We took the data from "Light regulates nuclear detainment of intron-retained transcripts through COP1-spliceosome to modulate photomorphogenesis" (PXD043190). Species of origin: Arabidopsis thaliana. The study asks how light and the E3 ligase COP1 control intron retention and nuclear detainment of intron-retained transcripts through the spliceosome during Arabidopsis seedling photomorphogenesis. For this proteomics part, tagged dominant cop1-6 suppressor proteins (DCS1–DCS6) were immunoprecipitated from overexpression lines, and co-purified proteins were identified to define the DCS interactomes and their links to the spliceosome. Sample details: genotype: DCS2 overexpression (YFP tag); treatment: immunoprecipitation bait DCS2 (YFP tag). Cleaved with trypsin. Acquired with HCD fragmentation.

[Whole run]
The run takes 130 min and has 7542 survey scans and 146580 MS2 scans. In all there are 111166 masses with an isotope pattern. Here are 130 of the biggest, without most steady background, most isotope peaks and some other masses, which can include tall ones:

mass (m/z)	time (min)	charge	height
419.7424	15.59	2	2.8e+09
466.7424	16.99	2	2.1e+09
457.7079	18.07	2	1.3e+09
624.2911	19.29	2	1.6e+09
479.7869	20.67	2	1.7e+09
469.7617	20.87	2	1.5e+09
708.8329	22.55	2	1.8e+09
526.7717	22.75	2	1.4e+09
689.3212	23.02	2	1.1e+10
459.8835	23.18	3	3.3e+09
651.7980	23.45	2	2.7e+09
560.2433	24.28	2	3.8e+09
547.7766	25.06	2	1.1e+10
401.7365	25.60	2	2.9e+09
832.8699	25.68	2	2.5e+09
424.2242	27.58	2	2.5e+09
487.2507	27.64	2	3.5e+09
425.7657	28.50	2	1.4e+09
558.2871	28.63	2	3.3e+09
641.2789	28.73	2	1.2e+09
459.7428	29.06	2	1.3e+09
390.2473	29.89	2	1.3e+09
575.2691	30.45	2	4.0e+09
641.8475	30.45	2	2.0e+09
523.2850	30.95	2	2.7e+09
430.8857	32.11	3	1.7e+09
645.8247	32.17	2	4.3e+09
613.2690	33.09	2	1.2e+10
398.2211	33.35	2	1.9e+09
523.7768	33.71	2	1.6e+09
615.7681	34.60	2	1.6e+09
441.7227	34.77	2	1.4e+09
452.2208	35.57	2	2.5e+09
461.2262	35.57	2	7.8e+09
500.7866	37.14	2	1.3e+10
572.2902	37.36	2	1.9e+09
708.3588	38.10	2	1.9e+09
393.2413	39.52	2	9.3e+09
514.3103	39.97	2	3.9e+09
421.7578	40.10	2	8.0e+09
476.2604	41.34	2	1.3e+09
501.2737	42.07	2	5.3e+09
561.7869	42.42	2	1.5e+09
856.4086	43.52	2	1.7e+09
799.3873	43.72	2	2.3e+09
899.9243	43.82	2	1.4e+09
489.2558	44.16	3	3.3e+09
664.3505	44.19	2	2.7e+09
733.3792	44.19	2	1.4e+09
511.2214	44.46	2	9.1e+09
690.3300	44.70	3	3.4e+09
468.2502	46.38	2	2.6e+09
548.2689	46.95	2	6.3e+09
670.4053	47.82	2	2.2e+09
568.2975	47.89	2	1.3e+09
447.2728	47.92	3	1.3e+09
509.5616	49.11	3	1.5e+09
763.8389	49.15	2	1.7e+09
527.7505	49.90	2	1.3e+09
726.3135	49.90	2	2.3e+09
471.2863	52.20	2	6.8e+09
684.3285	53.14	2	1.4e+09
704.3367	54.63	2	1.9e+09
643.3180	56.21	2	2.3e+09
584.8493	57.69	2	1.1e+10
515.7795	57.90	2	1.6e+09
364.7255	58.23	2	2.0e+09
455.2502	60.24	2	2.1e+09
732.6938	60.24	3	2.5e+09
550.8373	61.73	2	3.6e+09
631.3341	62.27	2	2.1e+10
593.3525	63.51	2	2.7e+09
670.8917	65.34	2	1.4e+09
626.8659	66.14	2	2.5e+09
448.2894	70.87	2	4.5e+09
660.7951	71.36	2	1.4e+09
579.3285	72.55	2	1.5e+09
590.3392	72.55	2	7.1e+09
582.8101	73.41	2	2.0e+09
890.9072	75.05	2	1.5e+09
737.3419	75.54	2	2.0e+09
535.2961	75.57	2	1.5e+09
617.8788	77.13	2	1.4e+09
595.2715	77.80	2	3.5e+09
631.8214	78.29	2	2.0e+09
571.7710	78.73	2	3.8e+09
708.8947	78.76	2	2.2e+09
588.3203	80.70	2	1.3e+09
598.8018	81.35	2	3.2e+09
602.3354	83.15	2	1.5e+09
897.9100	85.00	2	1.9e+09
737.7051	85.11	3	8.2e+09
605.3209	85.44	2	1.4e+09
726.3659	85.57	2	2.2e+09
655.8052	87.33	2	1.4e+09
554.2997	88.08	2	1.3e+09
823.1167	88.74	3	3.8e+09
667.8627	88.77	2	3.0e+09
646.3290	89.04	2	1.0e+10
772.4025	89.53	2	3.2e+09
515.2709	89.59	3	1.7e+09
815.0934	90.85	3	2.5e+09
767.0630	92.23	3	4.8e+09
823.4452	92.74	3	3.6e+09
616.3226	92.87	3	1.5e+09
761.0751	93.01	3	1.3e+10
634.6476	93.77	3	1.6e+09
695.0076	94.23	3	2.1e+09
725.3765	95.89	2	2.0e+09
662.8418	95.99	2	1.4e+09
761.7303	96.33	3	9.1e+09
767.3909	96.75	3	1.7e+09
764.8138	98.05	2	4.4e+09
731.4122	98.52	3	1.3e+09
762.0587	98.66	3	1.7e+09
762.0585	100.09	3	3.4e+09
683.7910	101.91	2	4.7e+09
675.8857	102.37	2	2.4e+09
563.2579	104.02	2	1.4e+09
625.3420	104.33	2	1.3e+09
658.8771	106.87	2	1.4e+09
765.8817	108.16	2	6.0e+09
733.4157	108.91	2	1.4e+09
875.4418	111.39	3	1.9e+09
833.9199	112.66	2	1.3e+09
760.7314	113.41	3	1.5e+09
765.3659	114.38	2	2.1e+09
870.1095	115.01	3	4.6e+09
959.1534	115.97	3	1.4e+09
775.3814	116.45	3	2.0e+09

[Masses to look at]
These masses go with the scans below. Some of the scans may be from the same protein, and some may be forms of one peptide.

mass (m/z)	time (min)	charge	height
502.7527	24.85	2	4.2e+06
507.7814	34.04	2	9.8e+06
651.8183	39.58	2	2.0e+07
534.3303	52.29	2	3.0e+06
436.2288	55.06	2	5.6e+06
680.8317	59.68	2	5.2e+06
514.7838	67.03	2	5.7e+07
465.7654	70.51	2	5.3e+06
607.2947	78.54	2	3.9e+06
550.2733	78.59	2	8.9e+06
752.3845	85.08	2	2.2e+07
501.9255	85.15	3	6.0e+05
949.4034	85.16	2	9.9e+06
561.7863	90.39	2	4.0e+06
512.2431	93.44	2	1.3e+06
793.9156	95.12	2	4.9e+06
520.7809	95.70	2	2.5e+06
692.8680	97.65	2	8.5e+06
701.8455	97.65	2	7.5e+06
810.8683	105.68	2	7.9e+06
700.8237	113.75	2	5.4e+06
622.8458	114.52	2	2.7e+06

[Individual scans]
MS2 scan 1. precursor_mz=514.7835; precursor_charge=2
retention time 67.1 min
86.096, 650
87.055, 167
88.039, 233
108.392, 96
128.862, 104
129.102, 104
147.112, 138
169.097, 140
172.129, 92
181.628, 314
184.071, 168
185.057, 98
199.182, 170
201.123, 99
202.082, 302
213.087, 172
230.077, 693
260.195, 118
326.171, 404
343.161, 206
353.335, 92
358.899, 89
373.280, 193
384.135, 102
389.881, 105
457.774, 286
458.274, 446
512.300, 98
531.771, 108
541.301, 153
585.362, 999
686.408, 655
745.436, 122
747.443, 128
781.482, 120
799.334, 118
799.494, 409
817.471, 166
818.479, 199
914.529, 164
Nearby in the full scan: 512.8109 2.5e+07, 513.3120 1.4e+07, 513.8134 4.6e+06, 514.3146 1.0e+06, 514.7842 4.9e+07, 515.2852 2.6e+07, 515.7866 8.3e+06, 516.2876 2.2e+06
Peptide call: NDLTPDLLK
How sure: 0.99
From: Protein translocase subunit SECA1, chloroplastic (SECA1, Q9SYI0)
Interpreted peaks: 147.112 = y1 | 260.195 = y2 | 373.280 = y3 | 585.362 = y5 | 686.408 = y6 | 799.494 = y7 | 230.077 = b2 | 343.161 = b3 | 129.102 = y1-H2O | 781.482 = y7-H2O | 87.055 = a1 | 202.082 = a2 | 213.087 = int PD | 326.171 = int PDL | 86.096 = immonium L/I | 88.039 = immonium D

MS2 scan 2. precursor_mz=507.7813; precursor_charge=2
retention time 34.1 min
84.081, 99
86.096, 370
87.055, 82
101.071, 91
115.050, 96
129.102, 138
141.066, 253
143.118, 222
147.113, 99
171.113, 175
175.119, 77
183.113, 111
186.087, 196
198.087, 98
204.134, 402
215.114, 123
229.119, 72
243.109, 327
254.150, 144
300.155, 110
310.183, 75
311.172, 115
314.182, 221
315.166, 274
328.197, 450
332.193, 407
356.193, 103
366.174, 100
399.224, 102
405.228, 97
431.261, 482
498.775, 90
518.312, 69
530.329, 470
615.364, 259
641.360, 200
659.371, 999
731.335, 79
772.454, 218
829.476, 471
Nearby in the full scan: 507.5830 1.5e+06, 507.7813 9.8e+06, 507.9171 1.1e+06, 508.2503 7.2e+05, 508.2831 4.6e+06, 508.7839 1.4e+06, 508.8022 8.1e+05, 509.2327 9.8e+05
Peptide call: GGAGLEVVQGK
How sure: 0.99
From: Thiohydroximate-O-sulfate sulfur/sulfate-lyase (nitrile-forming) NSP1 (NSP1, Q9SDM9) (or a close relative)
Interpreted peaks: 147.113 = y1 | 204.134 = y2 | 332.193 = y3 | 431.261 = y4 | 530.329 = y5 | 659.371 = y6 | 772.454 = y7 | 829.476 = y8 | 115.050 = b2 | 186.087 = b3 | 243.109 = b4 | 356.193 = b5 | 129.102 = y1-H2O | 314.182 = y3-H2O | 315.166 = y3-NH3 | 641.360 = y6-H2O | 87.055 = a2 | 215.114 = a4 | 328.197 = a5 | 498.775 = prec-H2O++ | 143.118 = int GL-CO | 171.113 = int GL | 229.119 = int EV | 300.155 = int GLE | 399.224 = int GLEV | 84.081 = immonium K-NH3 | 86.096 = immonium L/I | 101.071 = immonium Q

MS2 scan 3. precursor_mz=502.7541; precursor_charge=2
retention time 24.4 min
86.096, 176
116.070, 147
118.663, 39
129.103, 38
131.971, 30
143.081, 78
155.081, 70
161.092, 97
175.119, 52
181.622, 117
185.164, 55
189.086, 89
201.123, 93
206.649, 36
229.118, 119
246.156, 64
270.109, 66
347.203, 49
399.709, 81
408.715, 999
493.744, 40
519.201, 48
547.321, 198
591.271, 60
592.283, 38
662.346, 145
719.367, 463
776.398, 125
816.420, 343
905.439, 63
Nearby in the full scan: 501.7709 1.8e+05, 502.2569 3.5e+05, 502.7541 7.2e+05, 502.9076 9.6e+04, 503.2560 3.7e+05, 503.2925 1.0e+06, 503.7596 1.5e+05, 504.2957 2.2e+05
Peptide call: STPGDSLTAR
How sure: 0.99
From: Thiohydroximate-O-sulfate sulfur/sulfate-lyase (nitrile-forming) NSP1 (NSP1, Q9SDM9) (or a close relative)
Interpreted peaks: 175.119 = y1 | 246.156 = y2 | 347.203 = y3 | 547.321 = y5 | 662.346 = y6 | 719.367 = y7 | 816.420 = y8 | 408.715 = y8++ | 189.086 = b2 | 399.709 = y8-H2O++ | 161.092 = a2 | 493.744 = prec-H2O++ | 155.081 = int PG | 201.123 = int SL | 270.109 = int PGD | 86.096 = immonium L/I

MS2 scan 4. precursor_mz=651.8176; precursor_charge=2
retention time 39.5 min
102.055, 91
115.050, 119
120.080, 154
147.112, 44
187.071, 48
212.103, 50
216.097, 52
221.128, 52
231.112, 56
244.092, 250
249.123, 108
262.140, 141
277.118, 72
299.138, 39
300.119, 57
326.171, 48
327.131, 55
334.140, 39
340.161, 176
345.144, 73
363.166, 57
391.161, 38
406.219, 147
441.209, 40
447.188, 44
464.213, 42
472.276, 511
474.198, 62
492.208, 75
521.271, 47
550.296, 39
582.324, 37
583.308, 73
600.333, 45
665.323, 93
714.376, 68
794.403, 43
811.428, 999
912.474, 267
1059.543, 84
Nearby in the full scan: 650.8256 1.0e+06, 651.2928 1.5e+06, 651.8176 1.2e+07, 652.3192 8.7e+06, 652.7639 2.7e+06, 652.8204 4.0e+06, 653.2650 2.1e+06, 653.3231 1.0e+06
Peptide call: GGEFTPNQPIDK
How sure: 0.99
From: Thiohydroximate-O-sulfate sulfur/sulfate-lyase (nitrile-forming) NSP1 (NSP1, Q9SDM9) (or a close relative)
Interpreted peaks: 147.112 = y1 | 262.140 = y2 | 472.276 = y4 | 600.333 = y5 | 714.376 = y6 | 811.428 = y7 | 406.219 = y7++ | 912.474 = y8 | 1059.543 = y9 | 115.050 = b2 | 244.092 = b3 | 391.161 = b4 | 492.208 = b5 | 582.324 = y5-H2O | 583.308 = y5-NH3 | 794.403 = y7-NH3 | 521.271 = y9-H2O++ | 474.198 = b5-H2O | 216.097 = a3 | 363.166 = a4 | 464.213 = a5 | 187.071 = int GE | 212.103 = int PN | 221.128 = int FT-CO | 231.112 = int FT-H2O | 249.123 = int FT | 277.118 = int EF | 326.171 = int PID | 334.140 = int GEF | 340.161 = int PNQ | 441.209 = int TPNQ | 550.296 = int PNQPI | 665.323 = int PNQPID | 102.055 = immonium E | 120.080 = immonium F

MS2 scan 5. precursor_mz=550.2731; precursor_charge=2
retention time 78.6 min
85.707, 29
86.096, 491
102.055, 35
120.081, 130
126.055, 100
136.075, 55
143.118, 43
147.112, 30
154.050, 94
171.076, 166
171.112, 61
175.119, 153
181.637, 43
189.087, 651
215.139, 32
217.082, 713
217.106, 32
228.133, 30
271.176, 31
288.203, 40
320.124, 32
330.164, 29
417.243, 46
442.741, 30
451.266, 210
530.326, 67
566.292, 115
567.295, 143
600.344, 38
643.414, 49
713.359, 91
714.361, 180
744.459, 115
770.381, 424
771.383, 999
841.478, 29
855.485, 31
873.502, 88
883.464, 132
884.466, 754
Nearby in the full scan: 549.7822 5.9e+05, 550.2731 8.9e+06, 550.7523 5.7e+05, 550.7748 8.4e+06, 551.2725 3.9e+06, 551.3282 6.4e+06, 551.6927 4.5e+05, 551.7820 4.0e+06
Peptide call: SELGFDYLR
How sure: 0.99
From: Protein translocase subunit SECA1, chloroplastic (SECA1, Q9SYI0) (or a close relative)
Interpreted peaks: 175.119 = y1 | 288.203 = y2 | 451.266 = y3 | 566.292 = y4 | 713.359 = y5 | 770.381 = y6 | 883.464 = y7 | 217.082 = b2 | 330.164 = b3 | 271.176 = y2-NH3 | 189.087 = a2 | 143.118 = int LG-CO | 171.112 = int LG | 320.124 = int GFD | 86.096 = immonium L/I | 102.055 = immonium E | 120.081 = immonium F | 136.075 = immonium Y

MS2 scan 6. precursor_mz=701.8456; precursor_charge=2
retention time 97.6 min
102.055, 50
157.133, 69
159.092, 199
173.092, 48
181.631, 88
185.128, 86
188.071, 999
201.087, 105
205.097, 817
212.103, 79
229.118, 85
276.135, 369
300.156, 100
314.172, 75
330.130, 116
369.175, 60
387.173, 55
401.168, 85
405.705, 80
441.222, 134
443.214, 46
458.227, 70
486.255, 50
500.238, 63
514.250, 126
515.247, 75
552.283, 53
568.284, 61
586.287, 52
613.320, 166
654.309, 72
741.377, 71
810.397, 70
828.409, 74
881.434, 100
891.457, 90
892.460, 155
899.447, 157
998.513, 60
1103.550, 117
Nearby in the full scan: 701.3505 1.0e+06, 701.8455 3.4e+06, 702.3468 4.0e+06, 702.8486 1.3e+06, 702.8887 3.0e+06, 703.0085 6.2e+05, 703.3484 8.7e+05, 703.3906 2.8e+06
Peptide call: LAEEAVQSAVEAW
How sure: 0.99
From: Protein translocase subunit SECA1, chloroplastic (SECA1, Q9SYI0)
Interpreted peaks: 205.097 = y1 | 276.135 = y2 | 185.128 = b2 | 314.172 = b3 | 443.214 = b4 | 514.250 = b5 | 613.320 = b6 | 741.377 = b7 | 828.409 = b8 | 899.447 = b9 | 998.513 = b10 | 810.397 = b8-H2O | 881.434 = b9-H2O | 157.133 = a2 | 486.255 = a5 | 173.092 = int AE-CO | 201.087 = int AE | 229.118 = int VE | 300.156 = int EAV | 330.130 = int AEE | 401.168 = int AEEA | 102.055 = immonium E | 159.092 = immonium W

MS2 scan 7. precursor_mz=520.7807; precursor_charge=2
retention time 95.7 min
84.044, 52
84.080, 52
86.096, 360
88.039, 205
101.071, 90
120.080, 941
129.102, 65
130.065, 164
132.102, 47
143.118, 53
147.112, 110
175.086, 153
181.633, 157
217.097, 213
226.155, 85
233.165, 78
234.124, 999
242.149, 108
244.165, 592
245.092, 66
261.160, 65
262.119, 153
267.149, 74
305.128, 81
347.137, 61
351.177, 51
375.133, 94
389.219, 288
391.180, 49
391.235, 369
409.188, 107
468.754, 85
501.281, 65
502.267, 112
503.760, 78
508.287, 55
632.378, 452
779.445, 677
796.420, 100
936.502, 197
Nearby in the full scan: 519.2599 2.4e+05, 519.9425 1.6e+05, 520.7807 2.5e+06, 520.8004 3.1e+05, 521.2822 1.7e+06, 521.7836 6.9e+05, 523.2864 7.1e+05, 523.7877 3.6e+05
Peptide call: NFFLQFPK
How sure: 0.98
From: Protein translocase subunit SECA1, chloroplastic (SECA1, Q9SYI0)
Interpreted peaks: 147.112 = y1 | 244.165 = y2 | 391.235 = y3 | 632.378 = y5 | 779.445 = y6 | 262.119 = b2 | 409.188 = b3 | 129.102 = y1-H2O | 226.155 = y2-H2O | 501.281 = y4-H2O | 502.267 = y4-NH3 | 245.092 = b2-NH3 | 391.180 = b3-H2O | 234.124 = a2 | 233.165 = int FL-CO | 242.149 = int LQ | 261.160 = int FL | 389.219 = int FLQ | 84.044 = immonium Q-NH3 | 84.080 = immonium K-NH3 | 86.096 = immonium L/I | 101.071 = immonium Q | 120.080 = immonium F

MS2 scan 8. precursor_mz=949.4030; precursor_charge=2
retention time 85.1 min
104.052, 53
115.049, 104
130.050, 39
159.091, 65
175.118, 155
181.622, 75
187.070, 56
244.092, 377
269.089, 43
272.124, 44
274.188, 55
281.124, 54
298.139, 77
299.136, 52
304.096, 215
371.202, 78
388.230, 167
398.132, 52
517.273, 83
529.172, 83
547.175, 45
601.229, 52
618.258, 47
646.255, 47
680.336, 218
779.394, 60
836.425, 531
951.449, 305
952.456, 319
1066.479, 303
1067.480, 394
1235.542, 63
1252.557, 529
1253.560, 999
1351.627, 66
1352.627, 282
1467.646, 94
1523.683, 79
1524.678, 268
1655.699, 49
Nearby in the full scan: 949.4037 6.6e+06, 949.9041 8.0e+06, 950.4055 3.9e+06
Peptide call: GGEMGDVWDDGVYENVR
How sure: 0.99
From: Thiohydroximate-O-sulfate sulfur/sulfate-lyase (nitrile-forming) NSP1 (NSP1, Q9SDM9)
Interpreted peaks: 175.118 = y1 | 274.188 = y2 | 388.230 = y3 | 517.273 = y4 | 680.336 = y5 | 779.394 = y6 | 836.425 = y7 | 951.449 = y8 | 1066.479 = y9 | 1252.557 = y10 | 1351.627 = y11 | 1523.683 = y13 | 115.049 = b2 | 244.092 = b3 | 547.175 = b6 | 646.255 = b7 | 371.202 = y3-NH3 | 1235.542 = y10-NH3 | 529.172 = b6-H2O | 618.258 = a7 | 187.070 = int GE | 272.124 = int GDV | 304.096 = int MGD | 104.052 = immonium M | 159.091 = immonium W | 952.456 = y8 isotope | 1067.480 = y9 isotope

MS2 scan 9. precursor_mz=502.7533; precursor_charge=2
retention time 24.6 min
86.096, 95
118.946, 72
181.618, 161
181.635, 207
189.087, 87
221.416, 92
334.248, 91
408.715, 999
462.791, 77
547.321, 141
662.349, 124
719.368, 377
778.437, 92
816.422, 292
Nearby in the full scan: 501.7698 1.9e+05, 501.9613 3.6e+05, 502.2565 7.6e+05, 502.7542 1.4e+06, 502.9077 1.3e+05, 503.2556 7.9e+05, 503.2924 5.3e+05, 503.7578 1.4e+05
Same precursor as scan 3 and at about the same time. Shared peaks include scan 3's b2, y5, y6, y7, y8 and y8++.
Peptide call: STPGDSLTAR
How sure: 0.90
From: Thiohydroximate-O-sulfate sulfur/sulfate-lyase (nitrile-forming) NSP1 (NSP1, Q9SDM9) (or a close relative)
Interpreted peaks: 547.321 = y5 | 662.349 = y6 | 719.368 = y7 | 816.422 = y8 | 408.715 = y8++ | 189.087 = b2 | 86.096 = immonium L/I

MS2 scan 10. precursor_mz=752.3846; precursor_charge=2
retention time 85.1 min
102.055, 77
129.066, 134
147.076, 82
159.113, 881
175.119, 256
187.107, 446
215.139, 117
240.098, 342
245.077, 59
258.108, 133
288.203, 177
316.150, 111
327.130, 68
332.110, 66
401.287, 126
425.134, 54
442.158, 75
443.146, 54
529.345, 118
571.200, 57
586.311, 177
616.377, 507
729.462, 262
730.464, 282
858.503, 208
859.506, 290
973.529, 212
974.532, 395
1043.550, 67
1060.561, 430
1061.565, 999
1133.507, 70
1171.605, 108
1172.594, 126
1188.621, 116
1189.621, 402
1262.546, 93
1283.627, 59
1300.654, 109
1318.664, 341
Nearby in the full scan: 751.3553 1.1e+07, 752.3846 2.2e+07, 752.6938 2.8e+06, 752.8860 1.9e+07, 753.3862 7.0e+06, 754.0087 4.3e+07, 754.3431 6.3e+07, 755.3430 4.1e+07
Peptide call: SVEQSDELSQLLR
How sure: 0.99
From: Protein translocase subunit SECA1, chloroplastic (SECA1, Q9SYI0)
Interpreted peaks: 175.119 = y1 | 288.203 = y2 | 401.287 = y3 | 529.345 = y4 | 616.377 = y5 | 729.462 = y6 | 858.503 = y7 | 973.529 = y8 | 1060.561 = y9 | 1188.621 = y10 | 187.107 = b2 | 316.150 = b3 | 159.113 = a2 | 240.098 = int EQ-H2O | 245.077 = int DE | 258.108 = int EQ | 332.110 = int SDE | 102.055 = immonium E

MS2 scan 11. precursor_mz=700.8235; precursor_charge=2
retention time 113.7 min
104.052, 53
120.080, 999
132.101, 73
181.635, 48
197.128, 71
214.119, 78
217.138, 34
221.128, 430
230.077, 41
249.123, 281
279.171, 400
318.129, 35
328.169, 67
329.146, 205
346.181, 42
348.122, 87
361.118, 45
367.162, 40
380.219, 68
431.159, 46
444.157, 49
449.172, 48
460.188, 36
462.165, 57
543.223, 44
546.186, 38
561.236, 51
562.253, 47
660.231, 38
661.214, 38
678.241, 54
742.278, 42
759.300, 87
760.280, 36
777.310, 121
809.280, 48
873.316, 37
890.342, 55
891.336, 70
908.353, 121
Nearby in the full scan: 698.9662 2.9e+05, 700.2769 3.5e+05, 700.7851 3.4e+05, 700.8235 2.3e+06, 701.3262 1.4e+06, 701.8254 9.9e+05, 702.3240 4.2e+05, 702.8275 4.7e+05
Peptide call: VNDMTSEMITFL
How sure: 0.99
From: Thiohydroximate-O-sulfate sulfur/sulfate-lyase (nitrile-forming) NSP1 (NSP1, Q9SDM9)
Interpreted peaks: 132.101 = y1 | 279.171 = y2 | 380.219 = y3 | 214.119 = b2 | 329.146 = b3 | 460.188 = b4 | 561.236 = b5 | 777.310 = b7 | 908.353 = b8 | 543.223 = b5-H2O | 759.300 = b7-H2O | 760.280 = b7-NH3 | 890.342 = b8-H2O | 221.128 = int TF-CO | 230.077 = int ND | 249.123 = int TF | 318.129 = int TSE | 328.169 = int MIT-H2O | 346.181 = int MIT | 348.122 = int DMT | 361.118 = int NDM | 449.172 = int MTSE | 462.165 = int NDMT | 104.052 = immonium M | 120.080 = immonium F

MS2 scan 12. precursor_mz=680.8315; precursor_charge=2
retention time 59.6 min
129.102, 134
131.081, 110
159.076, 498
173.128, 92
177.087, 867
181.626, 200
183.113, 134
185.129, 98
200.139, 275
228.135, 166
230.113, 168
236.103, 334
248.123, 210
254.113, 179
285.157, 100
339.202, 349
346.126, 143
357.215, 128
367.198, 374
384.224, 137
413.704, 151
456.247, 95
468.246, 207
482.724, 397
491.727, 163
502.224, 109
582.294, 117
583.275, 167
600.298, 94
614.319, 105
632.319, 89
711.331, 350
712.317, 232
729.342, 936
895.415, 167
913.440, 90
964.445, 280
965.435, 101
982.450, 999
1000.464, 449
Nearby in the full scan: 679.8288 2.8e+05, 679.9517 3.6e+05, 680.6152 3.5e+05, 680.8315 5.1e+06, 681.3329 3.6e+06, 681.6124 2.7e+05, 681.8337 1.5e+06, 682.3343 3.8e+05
Peptide call: QVGVTDEPSSIASA
How sure: 0.99
From: Protein translocase subunit SECA1, chloroplastic (SECA1, Q9SYI0)
Interpreted peaks: 177.087 = y2 | 248.123 = y3 | 632.319 = y7 | 228.135 = b2 | 285.157 = b3 | 384.224 = b4 | 600.298 = b6 | 729.342 = b7 | 913.440 = b9 | 1000.464 = b10 | 159.076 = y2-H2O | 230.113 = y3-H2O | 614.319 = y7-H2O | 367.198 = b4-NH3 | 468.246 = b5-NH3 | 582.294 = b6-H2O | 583.275 = b6-NH3 | 711.331 = b7-H2O | 712.317 = b7-NH3 | 895.415 = b9-H2O | 982.450 = b10-H2O | 200.139 = a2 | 185.129 = int IA | 346.126 = int TDE | 357.215 = int VGVT | 456.247 = int PSSIA

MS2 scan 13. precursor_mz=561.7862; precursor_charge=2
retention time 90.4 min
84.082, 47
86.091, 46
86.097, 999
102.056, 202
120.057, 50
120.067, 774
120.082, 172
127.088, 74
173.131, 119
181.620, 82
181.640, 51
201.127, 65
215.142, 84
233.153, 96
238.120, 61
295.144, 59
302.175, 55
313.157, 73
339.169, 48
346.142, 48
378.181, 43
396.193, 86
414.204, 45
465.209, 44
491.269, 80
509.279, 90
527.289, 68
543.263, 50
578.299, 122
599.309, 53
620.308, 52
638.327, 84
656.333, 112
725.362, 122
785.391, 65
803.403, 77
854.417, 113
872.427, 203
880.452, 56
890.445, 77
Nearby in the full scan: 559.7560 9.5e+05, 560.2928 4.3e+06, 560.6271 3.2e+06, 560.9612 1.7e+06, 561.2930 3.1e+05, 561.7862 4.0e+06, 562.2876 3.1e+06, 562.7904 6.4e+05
Peptide call: GPGTTIEFSIT
How sure: 0.99
From: Protein DJ-1 homolog A (DJ1A, Q9FPF0)
Interpreted peaks: 120.067 = y1 | 233.153 = y2 | 313.157 = b4 | 414.204 = b5 | 527.289 = b6 | 656.333 = b7 | 803.403 = b8 | 890.445 = b9 | 102.056 = y1-H2O | 215.142 = y2-H2O | 302.175 = y3-H2O | 295.144 = b4-H2O | 396.193 = b5-H2O | 509.279 = b6-H2O | 638.327 = b7-H2O | 785.391 = b8-H2O | 872.427 = b9-H2O | 127.088 = a2 | 173.131 = int SI-CO | 201.127 = int SI | 599.309 = int PGTTIE | 86.097 = immonium L/I | 120.082 = immonium F

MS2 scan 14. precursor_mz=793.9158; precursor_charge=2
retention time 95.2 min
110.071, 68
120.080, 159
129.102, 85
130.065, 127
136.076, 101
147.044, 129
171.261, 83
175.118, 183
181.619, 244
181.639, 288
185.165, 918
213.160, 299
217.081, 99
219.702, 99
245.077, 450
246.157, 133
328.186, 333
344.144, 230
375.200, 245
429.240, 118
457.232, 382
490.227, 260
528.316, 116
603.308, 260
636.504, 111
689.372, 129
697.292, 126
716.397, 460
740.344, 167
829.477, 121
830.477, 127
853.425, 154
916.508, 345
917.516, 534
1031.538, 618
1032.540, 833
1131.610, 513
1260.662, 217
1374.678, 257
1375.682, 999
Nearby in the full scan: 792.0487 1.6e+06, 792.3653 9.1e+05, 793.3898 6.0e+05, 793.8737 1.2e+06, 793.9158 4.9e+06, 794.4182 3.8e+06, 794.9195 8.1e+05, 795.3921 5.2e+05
Peptide call: VIDEVDSILIDEAR
How sure: 0.99
From: Protein translocase subunit SECA1, chloroplastic (SECA1, Q9SYI0)
Interpreted peaks: 175.118 = y1 | 246.157 = y2 | 375.200 = y3 | 490.227 = y4 | 603.308 = y5 | 716.397 = y6 | 829.477 = y7 | 916.508 = y8 | 1031.538 = y9 | 1374.678 = y12 | 213.160 = b2 | 328.186 = b3 | 457.232 = b4 | 740.344 = b7-H2O | 853.425 = b8-H2O | 185.165 = a2 | 217.081 = int DE-CO | 245.077 = int DE | 344.144 = int DEV | 830.477 = y7 isotope

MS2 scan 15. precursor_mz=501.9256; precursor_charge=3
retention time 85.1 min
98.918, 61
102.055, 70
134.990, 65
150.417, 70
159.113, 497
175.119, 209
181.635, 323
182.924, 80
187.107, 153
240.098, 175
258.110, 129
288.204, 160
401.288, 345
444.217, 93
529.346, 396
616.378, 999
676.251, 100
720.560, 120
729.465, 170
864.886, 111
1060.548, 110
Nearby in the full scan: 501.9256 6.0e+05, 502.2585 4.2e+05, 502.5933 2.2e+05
Same neutral mass as scan 10, in a different charge state and at about the same time. Recurring here: that scan's b2, y1, y2, y3, y4, y5, y6 and y9.
Peptide call: SVEQSDELSQLLR
How sure: 0.99
From: Protein translocase subunit SECA1, chloroplastic (SECA1, Q9SYI0)
Interpreted peaks: 175.119 = y1 | 288.204 = y2 | 401.288 = y3 | 529.346 = y4 | 616.378 = y5 | 729.465 = y6 | 1060.548 = y9 | 187.107 = b2 | 444.217 = b4 | 159.113 = a2 | 240.098 = int EQ-H2O | 258.110 = int EQ | 102.055 = immonium E

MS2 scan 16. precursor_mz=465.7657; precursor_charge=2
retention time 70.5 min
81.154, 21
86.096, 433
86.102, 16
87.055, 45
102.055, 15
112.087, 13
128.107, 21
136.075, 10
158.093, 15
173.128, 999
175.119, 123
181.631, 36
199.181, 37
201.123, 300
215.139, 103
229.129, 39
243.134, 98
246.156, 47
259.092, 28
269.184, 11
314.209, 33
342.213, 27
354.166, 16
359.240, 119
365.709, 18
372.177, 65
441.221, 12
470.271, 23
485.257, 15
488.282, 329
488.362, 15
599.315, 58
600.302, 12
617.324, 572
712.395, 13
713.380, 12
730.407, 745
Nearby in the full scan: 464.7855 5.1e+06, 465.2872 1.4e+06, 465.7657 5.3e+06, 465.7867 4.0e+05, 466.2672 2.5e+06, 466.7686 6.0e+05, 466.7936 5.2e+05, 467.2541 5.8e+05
Peptide call: SLLEEIAR
How sure: 0.99
From: Bifunctional aspartate aminotransferase and glutamate/aspartate-prephenate aminotransferase (PAT, Q9SIE1)
Interpreted peaks: 175.119 = y1 | 246.156 = y2 | 359.240 = y3 | 488.282 = y4 | 617.324 = y5 | 730.407 = y6 | 365.709 = y6++ | 201.123 = b2 | 314.209 = b3 | 158.093 = y1-NH3 | 229.129 = y2-NH3 | 342.213 = y3-NH3 | 470.271 = y4-H2O | 599.315 = y5-H2O | 600.302 = y5-NH3 | 712.395 = y6-H2O | 713.380 = y6-NH3 | 173.128 = a2 | 215.139 = int LE-CO | 243.134 = int LE | 259.092 = int EE | 354.166 = int LEE-H2O | 372.177 = int LEE | 86.096 = immonium L/I | 102.055 = immonium E | 112.087 = immonium R-NH3

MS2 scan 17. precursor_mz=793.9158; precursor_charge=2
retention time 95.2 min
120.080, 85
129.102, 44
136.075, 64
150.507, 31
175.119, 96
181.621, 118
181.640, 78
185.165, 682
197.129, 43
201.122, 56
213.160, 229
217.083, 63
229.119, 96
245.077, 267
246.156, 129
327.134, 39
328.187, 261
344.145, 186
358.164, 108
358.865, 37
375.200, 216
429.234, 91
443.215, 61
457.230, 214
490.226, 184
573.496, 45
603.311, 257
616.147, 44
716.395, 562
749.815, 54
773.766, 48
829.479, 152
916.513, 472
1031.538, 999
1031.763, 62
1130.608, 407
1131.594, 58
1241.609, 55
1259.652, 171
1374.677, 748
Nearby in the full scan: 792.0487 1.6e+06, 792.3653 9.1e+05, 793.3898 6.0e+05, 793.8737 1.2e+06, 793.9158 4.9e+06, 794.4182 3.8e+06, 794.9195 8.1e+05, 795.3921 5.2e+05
The same precursor as scan 14 and at about the same time. Recurring here: that scan's y3, y4, y5, y6, y7, y8, y9 and y12.
Peptide call: VIDEVDSILIDEAR
How sure: 0.99
From: Protein translocase subunit SECA1, chloroplastic (SECA1, Q9SYI0)
Interpreted peaks: 175.119 = y1 | 246.156 = y2 | 375.200 = y3 | 490.226 = y4 | 603.311 = y5 | 716.395 = y6 | 829.479 = y7 | 916.513 = y8 | 1031.538 = y9 | 1130.608 = y10 | 1259.652 = y11 | 1374.677 = y12 | 213.160 = b2 | 328.187 = b3 | 457.230 = b4 | 185.165 = a2 | 429.234 = a4 | 201.122 = int SI | 217.083 = int DE-CO | 229.119 = int ID | 245.077 = int DE | 344.145 = int DEV | 358.164 = int IDE

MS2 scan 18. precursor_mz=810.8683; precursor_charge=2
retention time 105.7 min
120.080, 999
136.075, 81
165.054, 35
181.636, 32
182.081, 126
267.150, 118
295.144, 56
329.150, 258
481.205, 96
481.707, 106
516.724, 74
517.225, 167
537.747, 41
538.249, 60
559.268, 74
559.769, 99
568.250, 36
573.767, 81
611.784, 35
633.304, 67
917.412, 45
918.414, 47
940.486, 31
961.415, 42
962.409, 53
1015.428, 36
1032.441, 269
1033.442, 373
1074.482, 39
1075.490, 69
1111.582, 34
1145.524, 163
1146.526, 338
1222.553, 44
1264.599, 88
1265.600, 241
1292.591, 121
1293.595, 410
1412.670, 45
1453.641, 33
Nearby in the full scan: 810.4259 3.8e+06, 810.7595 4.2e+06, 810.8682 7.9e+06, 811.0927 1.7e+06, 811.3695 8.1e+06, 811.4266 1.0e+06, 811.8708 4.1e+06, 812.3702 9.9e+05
Peptide call: APTNDRFDDLFFY
How sure: 0.90
From: Thiohydroximate-O-sulfate sulfur/sulfate-lyase (nitrile-forming) NSP1 (NSP1, Q9SDM9) (or a close relative)
Interpreted peaks: 182.081 = y1 | 329.150 = y2 | 917.412 = b8 | 1032.441 = b9 | 516.724 = b9++ | 1145.524 = b10 | 1292.591 = b11 | 481.205 = b5-H2O | 1264.599 = a11 | 267.150 = int FF-CO | 295.144 = int FF | 120.080 = immonium F | 136.075 = immonium Y | 918.414 = b8 isotope

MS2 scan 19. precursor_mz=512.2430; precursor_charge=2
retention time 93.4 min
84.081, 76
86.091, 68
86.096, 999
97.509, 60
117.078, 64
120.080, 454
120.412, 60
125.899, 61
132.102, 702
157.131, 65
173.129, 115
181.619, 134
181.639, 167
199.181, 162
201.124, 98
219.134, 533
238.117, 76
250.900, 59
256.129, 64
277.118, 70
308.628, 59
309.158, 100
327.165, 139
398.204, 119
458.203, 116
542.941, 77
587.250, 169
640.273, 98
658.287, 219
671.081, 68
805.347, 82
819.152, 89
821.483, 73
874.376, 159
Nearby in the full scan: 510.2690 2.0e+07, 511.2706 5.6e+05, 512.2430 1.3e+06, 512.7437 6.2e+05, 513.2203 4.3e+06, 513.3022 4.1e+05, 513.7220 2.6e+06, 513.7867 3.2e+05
Peptide call: APGTAMEFSL
How sure: 0.99
From: Protein DJ-1 homolog A (DJ1A, Q9FPF0)
Interpreted peaks: 132.102 = y1 | 219.134 = y2 | 327.165 = b4 | 398.204 = b5 | 658.287 = b7 | 805.347 = b8 | 201.124 = y2-H2O | 309.158 = b4-H2O | 640.273 = b7-H2O | 874.376 = b9-H2O | 238.117 = int PGT-H2O | 256.129 = int PGT | 277.118 = int EF | 458.203 = int PGTAM | 587.250 = int PGTAME | 86.096 = immonium L/I | 120.080 = immonium F

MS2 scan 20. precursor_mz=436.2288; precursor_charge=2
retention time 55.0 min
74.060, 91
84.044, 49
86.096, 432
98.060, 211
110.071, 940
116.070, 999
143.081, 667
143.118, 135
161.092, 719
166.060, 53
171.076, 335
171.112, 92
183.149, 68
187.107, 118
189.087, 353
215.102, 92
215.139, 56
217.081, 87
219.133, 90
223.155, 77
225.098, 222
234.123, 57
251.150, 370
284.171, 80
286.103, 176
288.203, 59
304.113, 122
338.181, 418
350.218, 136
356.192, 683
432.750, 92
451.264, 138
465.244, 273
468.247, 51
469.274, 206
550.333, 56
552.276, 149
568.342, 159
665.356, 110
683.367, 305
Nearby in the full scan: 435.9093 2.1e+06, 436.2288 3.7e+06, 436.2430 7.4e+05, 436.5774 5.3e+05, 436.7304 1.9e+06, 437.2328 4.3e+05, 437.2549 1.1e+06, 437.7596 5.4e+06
Peptide call: STDVLHSL
How sure: 0.99
From: Thiohydroximate-O-sulfate sulfur/sulfate-lyase (nitrile-forming) NSP1 (NSP1, Q9SDM9) (or a close relative)
Interpreted peaks: 219.133 = y2 | 356.192 = y3 | 469.274 = y4 | 568.342 = y5 | 683.367 = y6 | 189.087 = b2 | 304.113 = b3 | 338.181 = y3-H2O | 451.264 = y4-H2O | 550.333 = y5-H2O | 665.356 = y6-H2O | 171.076 = b2-H2O | 286.103 = b3-H2O | 161.092 = a2 | 187.107 = int DV-CO | 215.102 = int DV | 217.081 = int TD | 223.155 = int LH-CO | 225.098 = int HS | 251.150 = int LH | 350.218 = int VLH | 465.244 = int DVLH | 74.060 = immonium T | 86.096 = immonium L/I | 110.071 = immonium H

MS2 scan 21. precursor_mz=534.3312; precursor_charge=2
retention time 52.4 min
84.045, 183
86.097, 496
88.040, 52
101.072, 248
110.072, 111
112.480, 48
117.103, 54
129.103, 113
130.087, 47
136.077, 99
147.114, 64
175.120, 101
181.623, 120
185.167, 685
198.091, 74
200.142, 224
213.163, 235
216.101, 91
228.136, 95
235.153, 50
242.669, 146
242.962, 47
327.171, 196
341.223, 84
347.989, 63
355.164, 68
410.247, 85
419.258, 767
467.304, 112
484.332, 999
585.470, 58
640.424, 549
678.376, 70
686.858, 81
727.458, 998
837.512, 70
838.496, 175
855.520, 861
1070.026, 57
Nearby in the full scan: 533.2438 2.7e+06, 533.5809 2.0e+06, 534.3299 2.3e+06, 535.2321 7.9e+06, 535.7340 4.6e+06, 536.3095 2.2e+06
Peptide call: LVQSGVPVIR
How sure: 0.99
From: Bifunctional aspartate aminotransferase and glutamate/aspartate-prephenate aminotransferase (PAT, Q9SIE1)
Interpreted peaks: 175.120 = y1 | 484.332 = y4 | 640.424 = y6 | 727.458 = y7 | 855.520 = y8 | 213.163 = b2 | 341.223 = b3 | 467.304 = y4-NH3 | 837.512 = y8-H2O | 838.496 = y8-NH3 | 419.258 = y8-H2O++ | 410.247 = b4-H2O | 185.167 = a2 | 198.091 = int QS-H2O | 200.142 = int VQ-CO | 216.101 = int QS | 228.136 = int VQ | 84.045 = immonium Q-NH3 | 86.097 = immonium L/I | 101.072 = immonium Q

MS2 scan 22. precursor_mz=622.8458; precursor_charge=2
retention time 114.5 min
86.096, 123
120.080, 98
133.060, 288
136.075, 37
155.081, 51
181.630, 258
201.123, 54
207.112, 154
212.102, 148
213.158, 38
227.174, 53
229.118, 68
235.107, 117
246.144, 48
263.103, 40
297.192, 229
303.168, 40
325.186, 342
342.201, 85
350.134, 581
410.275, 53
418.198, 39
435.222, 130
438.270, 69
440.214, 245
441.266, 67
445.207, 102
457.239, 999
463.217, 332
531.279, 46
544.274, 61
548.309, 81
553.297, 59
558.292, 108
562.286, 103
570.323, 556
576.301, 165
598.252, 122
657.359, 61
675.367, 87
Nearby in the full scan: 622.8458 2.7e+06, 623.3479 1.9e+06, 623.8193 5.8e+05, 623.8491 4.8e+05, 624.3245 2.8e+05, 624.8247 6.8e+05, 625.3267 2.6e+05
Peptide call: SFDLIVLPGGLN
How sure: 0.99
From: Protein DJ-1 homolog A (DJ1A, Q9FPF0)
Interpreted peaks: 133.060 = y1 | 246.144 = y2 | 303.168 = y3 | 457.239 = y5 | 570.323 = y6 | 235.107 = b2 | 350.134 = b3 | 463.217 = b4 | 576.301 = b5 | 675.367 = b6 | 229.118 = y2-NH3 | 440.214 = y5-NH3 | 553.297 = y6-NH3 | 445.207 = b4-H2O | 558.292 = b5-H2O | 657.359 = b6-H2O | 207.112 = a2 | 435.222 = a4 | 548.309 = a5 | 155.081 = int PG | 212.102 = int PGG | 213.158 = int IV | 227.174 = int LI | 263.103 = int FD | 325.186 = int LPGG | 342.201 = int DLI | 86.096 = immonium L/I | 120.080 = immonium F

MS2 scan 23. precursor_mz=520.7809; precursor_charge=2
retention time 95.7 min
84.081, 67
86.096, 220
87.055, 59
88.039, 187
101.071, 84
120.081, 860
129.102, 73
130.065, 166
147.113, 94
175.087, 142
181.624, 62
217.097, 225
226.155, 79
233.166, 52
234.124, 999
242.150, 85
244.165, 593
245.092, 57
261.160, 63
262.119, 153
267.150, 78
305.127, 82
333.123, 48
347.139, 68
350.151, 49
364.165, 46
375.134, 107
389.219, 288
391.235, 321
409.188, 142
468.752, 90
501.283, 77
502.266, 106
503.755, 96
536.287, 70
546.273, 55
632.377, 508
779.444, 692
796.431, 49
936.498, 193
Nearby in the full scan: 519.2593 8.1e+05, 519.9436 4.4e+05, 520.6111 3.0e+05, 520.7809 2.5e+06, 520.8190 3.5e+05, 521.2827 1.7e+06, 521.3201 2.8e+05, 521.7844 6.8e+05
Same precursor as scan 7 and at about the same time. Shared peaks include scan 7's b2, b3, y1, y2, y3, y5 and y6.
Peptide call: NFFLQFPK
How sure: 0.99
From: Protein translocase subunit SECA1, chloroplastic (SECA1, Q9SYI0)
Interpreted peaks: 147.113 = y1 | 244.165 = y2 | 391.235 = y3 | 632.377 = y5 | 779.444 = y6 | 262.119 = b2 | 409.188 = b3 | 129.102 = y1-H2O | 226.155 = y2-H2O | 501.283 = y4-H2O | 502.266 = y4-NH3 | 245.092 = b2-NH3 | 87.055 = a1 | 234.124 = a2 | 233.166 = int FL-CO | 242.150 = int LQ | 261.160 = int FL | 389.219 = int FLQ | 536.287 = int FFLQ | 84.081 = immonium K-NH3 | 86.096 = immonium L/I | 101.071 = immonium Q | 120.081 = immonium F

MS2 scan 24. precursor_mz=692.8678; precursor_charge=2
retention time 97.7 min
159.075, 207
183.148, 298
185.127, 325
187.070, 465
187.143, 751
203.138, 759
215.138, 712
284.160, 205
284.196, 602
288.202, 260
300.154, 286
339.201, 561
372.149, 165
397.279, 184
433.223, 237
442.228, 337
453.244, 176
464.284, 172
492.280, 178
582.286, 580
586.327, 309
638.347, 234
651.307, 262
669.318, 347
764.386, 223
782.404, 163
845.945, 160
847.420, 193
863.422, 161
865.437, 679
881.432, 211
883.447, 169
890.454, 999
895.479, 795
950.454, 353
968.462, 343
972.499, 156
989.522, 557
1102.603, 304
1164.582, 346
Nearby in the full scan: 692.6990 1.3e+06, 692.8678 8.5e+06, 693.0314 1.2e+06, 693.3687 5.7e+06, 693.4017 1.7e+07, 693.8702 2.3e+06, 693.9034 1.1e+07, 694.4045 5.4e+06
Peptide call: EGLPIQNESITLA
How sure: 0.99
From: Protein translocase subunit SECA1, chloroplastic (SECA1, Q9SYI0)
Interpreted peaks: 203.138 = y2 | 187.070 = b2 | 300.154 = b3 | 638.347 = b6 | 881.432 = b8 | 968.462 = b9 | 185.127 = y2-H2O | 492.280 = b5-H2O | 863.422 = b8-H2O | 950.454 = b9-H2O | 1164.582 = b11-H2O | 159.075 = a2 | 339.201 = int PIQ | 372.149 = int QNE | 453.244 = int PIQN | 582.286 = int PIQNE | 669.318 = int PIQNES

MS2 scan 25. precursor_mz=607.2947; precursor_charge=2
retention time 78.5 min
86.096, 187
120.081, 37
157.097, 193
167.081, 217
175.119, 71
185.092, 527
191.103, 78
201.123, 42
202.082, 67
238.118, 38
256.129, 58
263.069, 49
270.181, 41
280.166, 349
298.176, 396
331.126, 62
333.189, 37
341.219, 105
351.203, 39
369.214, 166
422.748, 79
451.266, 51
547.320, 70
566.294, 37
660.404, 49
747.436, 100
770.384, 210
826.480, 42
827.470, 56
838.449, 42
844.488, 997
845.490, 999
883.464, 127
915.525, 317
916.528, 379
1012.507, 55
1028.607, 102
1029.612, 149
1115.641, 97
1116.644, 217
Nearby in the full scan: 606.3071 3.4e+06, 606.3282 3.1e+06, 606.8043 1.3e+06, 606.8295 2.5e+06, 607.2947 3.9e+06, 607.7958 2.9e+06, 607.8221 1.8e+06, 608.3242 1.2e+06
Compared with scan 5, this peptide measures about 114.04 Da heavier. Recurring here: that scan's y1, y3, y4, y6 and y7. Moved by the same mass: that scan's b2 to 331.126 (b3 here).
Peptide call: NSELGFDYLR
How sure: 0.90
From: Protein translocase subunit SECA1, chloroplastic (SECA1, Q9SYI0) (or a close relative)
Interpreted peaks: 175.119 = y1 | 451.266 = y3 | 566.294 = y4 | 770.384 = y6 | 883.464 = y7 | 1012.507 = y8 | 202.082 = b2 | 331.126 = b3 | 86.096 = immonium L/I | 120.081 = immonium F

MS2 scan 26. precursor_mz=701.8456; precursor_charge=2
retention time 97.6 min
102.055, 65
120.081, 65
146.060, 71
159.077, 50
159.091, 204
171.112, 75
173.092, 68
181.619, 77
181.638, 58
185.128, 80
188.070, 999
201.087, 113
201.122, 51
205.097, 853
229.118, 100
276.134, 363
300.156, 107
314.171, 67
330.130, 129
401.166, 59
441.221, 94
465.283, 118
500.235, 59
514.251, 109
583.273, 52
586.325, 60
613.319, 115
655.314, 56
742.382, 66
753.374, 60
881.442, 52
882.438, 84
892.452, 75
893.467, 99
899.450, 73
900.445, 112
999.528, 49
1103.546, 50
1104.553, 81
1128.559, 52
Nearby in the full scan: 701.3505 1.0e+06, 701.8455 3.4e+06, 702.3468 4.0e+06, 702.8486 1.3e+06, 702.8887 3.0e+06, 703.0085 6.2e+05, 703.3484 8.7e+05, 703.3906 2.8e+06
The same precursor as scan 6 and at about the same time. Recurring here: that scan's b2, b3, b5, b6, b9, y1 and y2.
Peptide call: LAEEAVQSAVEAW
How sure: 0.99
From: Protein translocase subunit SECA1, chloroplastic (SECA1, Q9SYI0)
Interpreted peaks: 205.097 = y1 | 276.134 = y2 | 185.128 = b2 | 314.171 = b3 | 514.251 = b5 | 613.319 = b6 | 899.450 = b9 | 881.442 = b9-H2O | 300.156 = int EAV | 330.130 = int AEE | 401.166 = int AEEA | 102.055 = immonium E | 159.091 = immonium W

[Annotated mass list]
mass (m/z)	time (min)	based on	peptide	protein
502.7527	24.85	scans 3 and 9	STPGDSLTAR	NSP1 (or a close relative)
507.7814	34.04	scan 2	GGAGLEVVQGK	NSP1 (or a close relative)
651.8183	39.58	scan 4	GGEFTPNQPIDK	NSP1 (or a close relative)
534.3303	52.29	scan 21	LVQSGVPVIR	PAT
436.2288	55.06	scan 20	STDVLHSL	NSP1 (or a close relative)
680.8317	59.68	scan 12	QVGVTDEPSSIASA	SECA1
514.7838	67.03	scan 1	NDLTPDLLK	SECA1
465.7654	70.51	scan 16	SLLEEIAR	PAT
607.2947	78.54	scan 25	NSELGFDYLR	SECA1 (or a close relative)
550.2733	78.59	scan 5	SELGFDYLR	SECA1 (or a close relative)
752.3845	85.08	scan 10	SVEQSDELSQLLR	SECA1
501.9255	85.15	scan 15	SVEQSDELSQLLR	SECA1
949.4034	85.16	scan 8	GGEMGDVWDDGVYENVR	NSP1
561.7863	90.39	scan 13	GPGTTIEFSIT	DJ1A
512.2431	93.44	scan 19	APGTAMEFSL	DJ1A
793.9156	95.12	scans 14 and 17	VIDEVDSILIDEAR	SECA1
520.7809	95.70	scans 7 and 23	NFFLQFPK	SECA1
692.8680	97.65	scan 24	EGLPIQNESITLA	SECA1
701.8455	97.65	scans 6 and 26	LAEEAVQSAVEAW	SECA1
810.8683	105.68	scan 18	APTNDRFDDLFFY	NSP1 (or a close relative)
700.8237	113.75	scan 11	VNDMTSEMITFL	NSP1
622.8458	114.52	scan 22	SFDLIVLPGGLN	DJ1A

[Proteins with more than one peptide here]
- Scans 1, 5, 6, 7, 10, 12, 14, 15, 17, 23, 24, 25 and 26: 9 peptides of Protein translocase subunit SECA1, chloroplastic (SECA1, Q9SYI0). These scans cover residues 253-262, 281-294, 416-428, 434-441, 513-525, 630-642, 864-872 and 1009-1022 of its 1022 residues. 2 of the peptides could also come from a close relative.
- Scans 2, 3, 4, 8, 9, 11, 18 and 20: 7 peptides of Thiohydroximate-O-sulfate sulfur/sulfate-lyase (nitrile-forming) NSP1 (NSP1, Q9SDM9). These scans cover residues 9-25, 84-95, 130-137, 182-193, 310-330 and 453-465 of its 470 residues. 5 of the peptides could also come from a close relative.
- Scans 13, 19 and 22: 3 peptides of Protein DJ-1 homolog A (DJ1A, Q9FPF0). These scans cover residues 158-168, 273-284 and 362-371 of its 392 residues.
- Scans 16 and 21: 2 peptides of Bifunctional aspartate aminotransferase and glutamate/aspartate-prephenate aminotransferase (PAT, Q9SIE1). These scans cover residues 94-103 and 252-259 of its 475 residues.